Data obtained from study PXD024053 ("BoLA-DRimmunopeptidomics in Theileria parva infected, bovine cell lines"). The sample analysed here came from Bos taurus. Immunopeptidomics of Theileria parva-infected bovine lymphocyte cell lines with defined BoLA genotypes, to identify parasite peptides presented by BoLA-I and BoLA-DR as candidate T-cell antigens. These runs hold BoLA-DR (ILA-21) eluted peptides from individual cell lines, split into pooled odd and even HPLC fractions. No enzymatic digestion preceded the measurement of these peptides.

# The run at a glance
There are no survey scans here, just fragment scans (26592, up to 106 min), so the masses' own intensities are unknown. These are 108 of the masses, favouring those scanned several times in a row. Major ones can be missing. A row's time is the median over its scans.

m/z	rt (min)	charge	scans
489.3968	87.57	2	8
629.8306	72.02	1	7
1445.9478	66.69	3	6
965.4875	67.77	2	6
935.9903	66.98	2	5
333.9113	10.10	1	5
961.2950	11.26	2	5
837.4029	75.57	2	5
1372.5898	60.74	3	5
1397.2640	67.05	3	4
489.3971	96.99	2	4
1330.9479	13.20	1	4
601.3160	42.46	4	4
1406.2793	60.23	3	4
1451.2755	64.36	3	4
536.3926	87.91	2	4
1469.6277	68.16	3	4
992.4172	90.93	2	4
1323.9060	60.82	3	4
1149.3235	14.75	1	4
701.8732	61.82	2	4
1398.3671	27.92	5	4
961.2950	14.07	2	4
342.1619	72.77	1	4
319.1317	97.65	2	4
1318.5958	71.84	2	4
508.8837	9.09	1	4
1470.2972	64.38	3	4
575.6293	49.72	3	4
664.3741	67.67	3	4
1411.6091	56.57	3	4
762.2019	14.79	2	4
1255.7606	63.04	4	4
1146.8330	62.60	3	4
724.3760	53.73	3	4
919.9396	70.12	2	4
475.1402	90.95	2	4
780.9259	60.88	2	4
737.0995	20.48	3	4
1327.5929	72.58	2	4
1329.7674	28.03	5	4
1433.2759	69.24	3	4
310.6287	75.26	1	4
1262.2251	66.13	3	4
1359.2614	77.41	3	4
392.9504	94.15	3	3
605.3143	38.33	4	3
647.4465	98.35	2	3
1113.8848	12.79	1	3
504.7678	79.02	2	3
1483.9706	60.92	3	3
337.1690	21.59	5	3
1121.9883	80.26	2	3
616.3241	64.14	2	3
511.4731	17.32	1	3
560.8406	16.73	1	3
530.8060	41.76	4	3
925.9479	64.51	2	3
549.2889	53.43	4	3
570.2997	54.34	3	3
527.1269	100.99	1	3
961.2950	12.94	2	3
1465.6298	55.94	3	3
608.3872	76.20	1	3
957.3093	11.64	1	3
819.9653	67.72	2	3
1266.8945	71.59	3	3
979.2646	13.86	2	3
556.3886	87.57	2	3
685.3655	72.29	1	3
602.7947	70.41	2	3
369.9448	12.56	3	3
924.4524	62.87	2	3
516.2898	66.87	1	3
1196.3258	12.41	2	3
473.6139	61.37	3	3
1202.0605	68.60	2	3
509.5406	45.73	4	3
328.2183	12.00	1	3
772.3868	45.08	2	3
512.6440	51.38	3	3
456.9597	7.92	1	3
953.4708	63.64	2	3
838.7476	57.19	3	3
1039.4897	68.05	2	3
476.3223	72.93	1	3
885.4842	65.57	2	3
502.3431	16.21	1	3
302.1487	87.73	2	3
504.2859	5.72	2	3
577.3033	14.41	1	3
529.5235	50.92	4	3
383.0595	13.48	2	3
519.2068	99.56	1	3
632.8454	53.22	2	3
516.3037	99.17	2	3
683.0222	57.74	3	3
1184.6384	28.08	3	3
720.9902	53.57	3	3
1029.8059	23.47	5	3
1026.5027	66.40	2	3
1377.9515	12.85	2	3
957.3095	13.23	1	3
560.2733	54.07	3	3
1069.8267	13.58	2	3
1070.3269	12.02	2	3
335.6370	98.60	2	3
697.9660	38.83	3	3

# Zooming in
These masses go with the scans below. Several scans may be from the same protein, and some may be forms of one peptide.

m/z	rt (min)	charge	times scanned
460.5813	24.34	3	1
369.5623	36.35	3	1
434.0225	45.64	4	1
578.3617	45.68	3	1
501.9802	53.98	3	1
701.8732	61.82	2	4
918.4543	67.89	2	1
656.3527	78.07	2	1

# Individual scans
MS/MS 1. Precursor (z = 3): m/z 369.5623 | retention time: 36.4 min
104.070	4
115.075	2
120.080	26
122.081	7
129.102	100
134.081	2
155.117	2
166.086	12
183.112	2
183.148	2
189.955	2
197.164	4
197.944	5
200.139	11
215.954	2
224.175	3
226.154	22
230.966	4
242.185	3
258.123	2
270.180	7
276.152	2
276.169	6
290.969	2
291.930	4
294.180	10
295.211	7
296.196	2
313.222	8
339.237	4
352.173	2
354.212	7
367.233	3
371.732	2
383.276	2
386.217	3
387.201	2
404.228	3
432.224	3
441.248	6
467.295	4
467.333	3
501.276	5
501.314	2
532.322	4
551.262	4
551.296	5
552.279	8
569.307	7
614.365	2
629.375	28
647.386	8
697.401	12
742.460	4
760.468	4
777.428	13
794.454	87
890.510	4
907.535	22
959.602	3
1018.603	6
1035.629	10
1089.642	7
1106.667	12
Ion assignments:
794.454: y6
629.375: int PKQFK
120.080: imm. F
907.535: y7
226.154: int PK
777.428: y6-NH3
697.401: y5
166.086: y1
1106.667: parent
200.139: b2
1035.629: y8
294.180: y2
313.222: b3
552.279: y4-NH3
569.307: y4
354.212: int PKQ
295.211: b3-H2O
1018.603: y8-NH3
276.169: y2-H2O
441.248: y3
551.296: y4-H2O
339.237: int KLP
467.295: int LPKQ
532.322: int KQFK
890.510: y7-NH3
404.228: int KQF
242.185: int KL
467.333: int KLPK
183.112: b2-NH3
296.196: b3-NH3
Proposed peptide: AKLPKQFKF [near certain]
Source protein: MYB binding protein 1a (MYBBP1A, E1BKX3)

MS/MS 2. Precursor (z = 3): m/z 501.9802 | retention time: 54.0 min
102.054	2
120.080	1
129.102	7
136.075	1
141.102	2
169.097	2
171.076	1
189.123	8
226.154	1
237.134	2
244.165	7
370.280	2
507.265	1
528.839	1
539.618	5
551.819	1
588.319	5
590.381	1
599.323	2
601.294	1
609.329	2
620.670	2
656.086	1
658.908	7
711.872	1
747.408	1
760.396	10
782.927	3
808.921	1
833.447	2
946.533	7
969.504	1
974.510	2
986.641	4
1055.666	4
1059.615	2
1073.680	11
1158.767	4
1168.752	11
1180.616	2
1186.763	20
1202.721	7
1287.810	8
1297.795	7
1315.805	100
Ion assignments:
1315.805: b12
1186.763: b11
1073.680: b10
1168.752: b11-H2O
1287.810: a12
189.123: y2
129.102: b2^2
1297.795: b12-H2O
986.641: b9
1158.767: a11
1055.666: b10-H2O
370.280: b3
102.054: imm. E
237.134: int HV
Proposed peptide: KKIPGIHVLSLEIG [very likely]
Source protein: Palmitoyl-protein thioesterase 1 (PPT1, P45478)

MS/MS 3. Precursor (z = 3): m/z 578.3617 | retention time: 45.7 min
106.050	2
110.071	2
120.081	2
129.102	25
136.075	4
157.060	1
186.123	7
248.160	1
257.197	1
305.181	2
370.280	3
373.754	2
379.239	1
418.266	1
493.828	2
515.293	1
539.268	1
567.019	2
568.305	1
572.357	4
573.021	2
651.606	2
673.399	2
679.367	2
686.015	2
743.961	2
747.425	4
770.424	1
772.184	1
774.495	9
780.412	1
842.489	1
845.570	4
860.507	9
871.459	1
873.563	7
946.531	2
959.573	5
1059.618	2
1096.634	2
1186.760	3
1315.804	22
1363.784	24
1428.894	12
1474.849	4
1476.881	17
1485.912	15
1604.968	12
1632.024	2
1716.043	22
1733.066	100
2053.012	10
Compared with scan 2, this peptide measures about 229.14 Da heavier. The peaks in common include scan 2's b2^2, b3, b11 and b12. Moved by the same mass: that scan's y2 to 418.266 (y4 here).
Ion assignments:
1733.066: parent
129.102: b2^2
1363.784: y13
1315.804: b12
1476.881: y14
1485.912: b14
1604.968: y15
1428.894: b13
860.507: y8
774.495: b7
186.123: int GK
873.563: b8
959.573: y9
572.357: parent-H2O^3
845.570: a8
747.425: y7
1186.760: b11
370.280: b3
493.828: b9^2
1096.634: y10
110.071: imm. H
673.399: y13-H2O^2
305.181: y3
257.197: b2
842.489: y8-H2O
379.239: b7-NH3^2
248.160: y2
418.266: y4
Proposed peptide: KKIPGIHVLSLEIGKT [near certain]
Source protein: Palmitoyl-protein thioesterase 1 (PPT1, P45478)

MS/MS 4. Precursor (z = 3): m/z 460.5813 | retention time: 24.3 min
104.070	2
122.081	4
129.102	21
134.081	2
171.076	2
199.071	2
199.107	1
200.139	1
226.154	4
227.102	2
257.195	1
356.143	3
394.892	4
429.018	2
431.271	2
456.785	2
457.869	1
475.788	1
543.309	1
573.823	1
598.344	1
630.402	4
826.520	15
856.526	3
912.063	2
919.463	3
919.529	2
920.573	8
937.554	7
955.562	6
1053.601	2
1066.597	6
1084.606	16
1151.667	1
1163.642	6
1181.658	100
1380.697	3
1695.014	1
Ion assignments:
1181.658: y10
1084.606: y9
826.520: y7
937.554: y8-H2O
1066.597: y9-H2O
1163.642: y10-H2O
955.562: y8
630.402: y5
356.143: int PEE
171.076: a2
227.102: int PE
199.071: b2
431.271: y3
200.139: int AK
199.107: int PE-CO
257.195: int KK
Proposed peptide: (-17.03)-QSPEEPVAKKRQ [near certain]
Source protein: MYB binding protein 1a (MYBBP1A, E1BKX3)

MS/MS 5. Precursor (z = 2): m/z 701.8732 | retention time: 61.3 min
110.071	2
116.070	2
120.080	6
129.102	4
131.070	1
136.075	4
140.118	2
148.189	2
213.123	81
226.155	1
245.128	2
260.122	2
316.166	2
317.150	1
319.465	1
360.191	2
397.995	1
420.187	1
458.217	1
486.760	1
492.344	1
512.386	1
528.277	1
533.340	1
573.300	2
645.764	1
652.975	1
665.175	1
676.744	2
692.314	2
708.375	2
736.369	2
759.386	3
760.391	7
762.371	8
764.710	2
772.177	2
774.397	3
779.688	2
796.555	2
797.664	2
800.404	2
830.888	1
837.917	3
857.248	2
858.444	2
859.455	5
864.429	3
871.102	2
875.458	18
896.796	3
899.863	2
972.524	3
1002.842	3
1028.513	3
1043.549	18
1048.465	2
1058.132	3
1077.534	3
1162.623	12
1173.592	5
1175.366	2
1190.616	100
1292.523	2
Ion assignments:
1190.616: b11
213.123: y2
1043.549: b10
875.458: b8
1162.623: a11
762.371: b7
120.080: imm. F
1173.592: b11-NH3
136.075: imm. Y
360.191: y3
116.070: y1
316.166: int PAF
245.128: int FP
528.277: y5
486.760: b9^2
Proposed peptide: KEYGANVLPAFPP [near certain]
Source protein: Sorting nexin-17 (SNX17, Q5EA77)

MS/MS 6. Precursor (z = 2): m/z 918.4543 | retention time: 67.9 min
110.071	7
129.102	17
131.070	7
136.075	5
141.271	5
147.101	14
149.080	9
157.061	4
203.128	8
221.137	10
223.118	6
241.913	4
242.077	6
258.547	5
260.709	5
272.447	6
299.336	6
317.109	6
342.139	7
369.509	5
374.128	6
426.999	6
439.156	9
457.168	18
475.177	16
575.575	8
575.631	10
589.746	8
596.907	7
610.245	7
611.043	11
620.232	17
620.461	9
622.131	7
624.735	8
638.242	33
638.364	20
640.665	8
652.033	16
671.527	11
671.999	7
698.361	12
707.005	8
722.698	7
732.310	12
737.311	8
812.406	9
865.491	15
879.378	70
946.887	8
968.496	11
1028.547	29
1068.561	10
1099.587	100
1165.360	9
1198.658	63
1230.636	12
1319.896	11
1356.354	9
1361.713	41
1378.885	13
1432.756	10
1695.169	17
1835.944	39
Ion assignments:
1099.587: y10
1198.658: y11
1361.713: y12
638.242: b7
1028.547: y9
638.364: y6
457.168: b6-H2O
620.232: b7-H2O
475.177: b6
865.491: y8
1432.756: y13
737.311: b8
610.245: a7
110.071: imm. H
242.077: b3-H2O
317.109: b4
136.075: imm. Y
Proposed peptide: DSGGSAYVAYNIHVNGVL [very likely]
Source protein: Sorting nexin-17 (SNX17, Q5EA77)

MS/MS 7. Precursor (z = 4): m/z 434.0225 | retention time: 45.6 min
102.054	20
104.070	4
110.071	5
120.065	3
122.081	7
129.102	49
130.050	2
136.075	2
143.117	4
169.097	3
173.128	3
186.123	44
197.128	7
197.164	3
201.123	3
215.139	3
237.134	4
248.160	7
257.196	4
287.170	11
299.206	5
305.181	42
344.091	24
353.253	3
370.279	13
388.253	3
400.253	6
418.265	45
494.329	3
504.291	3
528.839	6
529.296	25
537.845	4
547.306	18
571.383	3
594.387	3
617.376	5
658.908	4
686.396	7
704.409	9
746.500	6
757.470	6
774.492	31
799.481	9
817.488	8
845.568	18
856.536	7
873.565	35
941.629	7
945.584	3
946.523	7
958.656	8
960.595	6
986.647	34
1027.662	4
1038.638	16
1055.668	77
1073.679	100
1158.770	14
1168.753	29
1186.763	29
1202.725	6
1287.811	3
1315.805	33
The same neutral mass as scan 3, in a different charge state and at about the same time. Shared peaks include that scan's b3, b7, b8, b11, b12, y2, y3 and y4.
Ion assignments:
1073.679: b10
1055.668: b10-H2O
129.102: b2^2
418.265: y4
186.123: int GK
305.181: y3
873.565: b8
986.647: b9
1315.805: b12
774.492: b7
1186.763: b11
1168.753: b11-H2O
529.296: y5-H2O
102.054: y1-H2O
547.306: y5
845.568: a8
1158.770: a11
370.279: b3
287.170: y3-H2O
958.656: a9
248.160: y2
856.536: b8-NH3
757.470: b7-NH3
746.500: a7
400.253: y4-H2O
299.206: int IGK
110.071: imm. H
617.376: int PGIHVL
257.196: b2
237.134: int HV
120.065: y1
504.291: int PGIHV
1287.811: a12
201.123: y4-NH3^2
353.253: b3-NH3
Proposed peptide: KKIPGIHVLSLEIGKT [near certain]
Source protein: Palmitoyl-protein thioesterase 1 (PPT1, P45478)

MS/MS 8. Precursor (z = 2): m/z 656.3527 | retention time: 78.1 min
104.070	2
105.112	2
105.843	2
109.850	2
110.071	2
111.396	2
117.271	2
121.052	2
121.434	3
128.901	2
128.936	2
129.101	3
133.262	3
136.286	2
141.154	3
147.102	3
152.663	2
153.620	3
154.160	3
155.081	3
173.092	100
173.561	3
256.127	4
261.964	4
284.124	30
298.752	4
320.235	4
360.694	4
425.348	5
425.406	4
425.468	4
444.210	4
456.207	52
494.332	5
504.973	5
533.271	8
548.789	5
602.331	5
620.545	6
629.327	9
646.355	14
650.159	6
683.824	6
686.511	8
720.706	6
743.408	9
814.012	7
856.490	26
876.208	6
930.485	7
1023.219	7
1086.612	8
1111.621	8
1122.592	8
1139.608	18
Ion assignments:
173.092: y2
456.207: y5
284.124: y3-H2O
856.490: b8
1139.608: b11
646.355: b6
629.327: b6-NH3
743.408: b7
155.081: y2-H2O
Proposed peptide: LGITNFPIPGEPG [very likely]
Source protein: Actin-related protein 2/3 complex subunit 3 (ARPC3, Q3T035)

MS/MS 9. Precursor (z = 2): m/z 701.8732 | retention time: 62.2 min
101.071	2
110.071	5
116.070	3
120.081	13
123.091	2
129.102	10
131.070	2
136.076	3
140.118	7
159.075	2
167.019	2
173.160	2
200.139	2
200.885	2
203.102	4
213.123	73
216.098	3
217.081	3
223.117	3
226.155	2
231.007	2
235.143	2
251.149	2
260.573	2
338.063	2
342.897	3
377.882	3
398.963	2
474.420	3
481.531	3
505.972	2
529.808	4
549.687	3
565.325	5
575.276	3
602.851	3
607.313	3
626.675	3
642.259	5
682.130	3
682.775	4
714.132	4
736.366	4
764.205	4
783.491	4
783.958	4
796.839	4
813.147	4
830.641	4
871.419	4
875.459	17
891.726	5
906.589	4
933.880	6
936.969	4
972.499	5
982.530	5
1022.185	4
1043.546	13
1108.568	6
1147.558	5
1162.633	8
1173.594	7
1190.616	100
The same precursor as scan 5. Recurring here: that scan's b8, b10, b11, y1 and y2.
Ion assignments:
1190.616: b11
213.123: y2
875.459: b8
120.081: imm. F
1043.546: b10
1173.594: b11-NH3
982.530: y10
136.076: imm. Y
116.070: y1
Proposed peptide: KEYGANVLPAFPP [near certain]
Source protein: Sorting nexin-17 (SNX17, Q5EA77)

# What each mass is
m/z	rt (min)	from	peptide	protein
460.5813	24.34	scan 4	(-17.03)-QSPEEPVAKKRQ	MYBBP1A
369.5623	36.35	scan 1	AKLPKQFKF	MYBBP1A
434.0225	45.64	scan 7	KKIPGIHVLSLEIGKT	PPT1
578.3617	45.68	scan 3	KKIPGIHVLSLEIGKT	PPT1
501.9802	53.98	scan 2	KKIPGIHVLSLEIG	PPT1
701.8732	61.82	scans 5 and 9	KEYGANVLPAFPP	SNX17
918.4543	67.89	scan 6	DSGGSAYVAYNIHVNGVL	SNX17
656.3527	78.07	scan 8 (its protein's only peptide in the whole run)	LGITNFPIPGEPG	ARPC3 (rests on one peptide)

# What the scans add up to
- Scans 1 and 4: 2 peptides of MYB binding protein 1a (MYBBP1A, E1BKX3). These scans cover residues 344-352 and 1293-1304 of its 1353 residues.
- Scans 2, 3 and 7: 2 peptides of Palmitoyl-protein thioesterase 1 (PPT1, P45478). These scans cover residues 60-75 of its 306 residues.
- Scans 5, 6 and 9: 2 peptides of Sorting nexin-17 (SNX17, Q5EA77). These scans cover residues 14-31 and 49-61 of its 470 residues.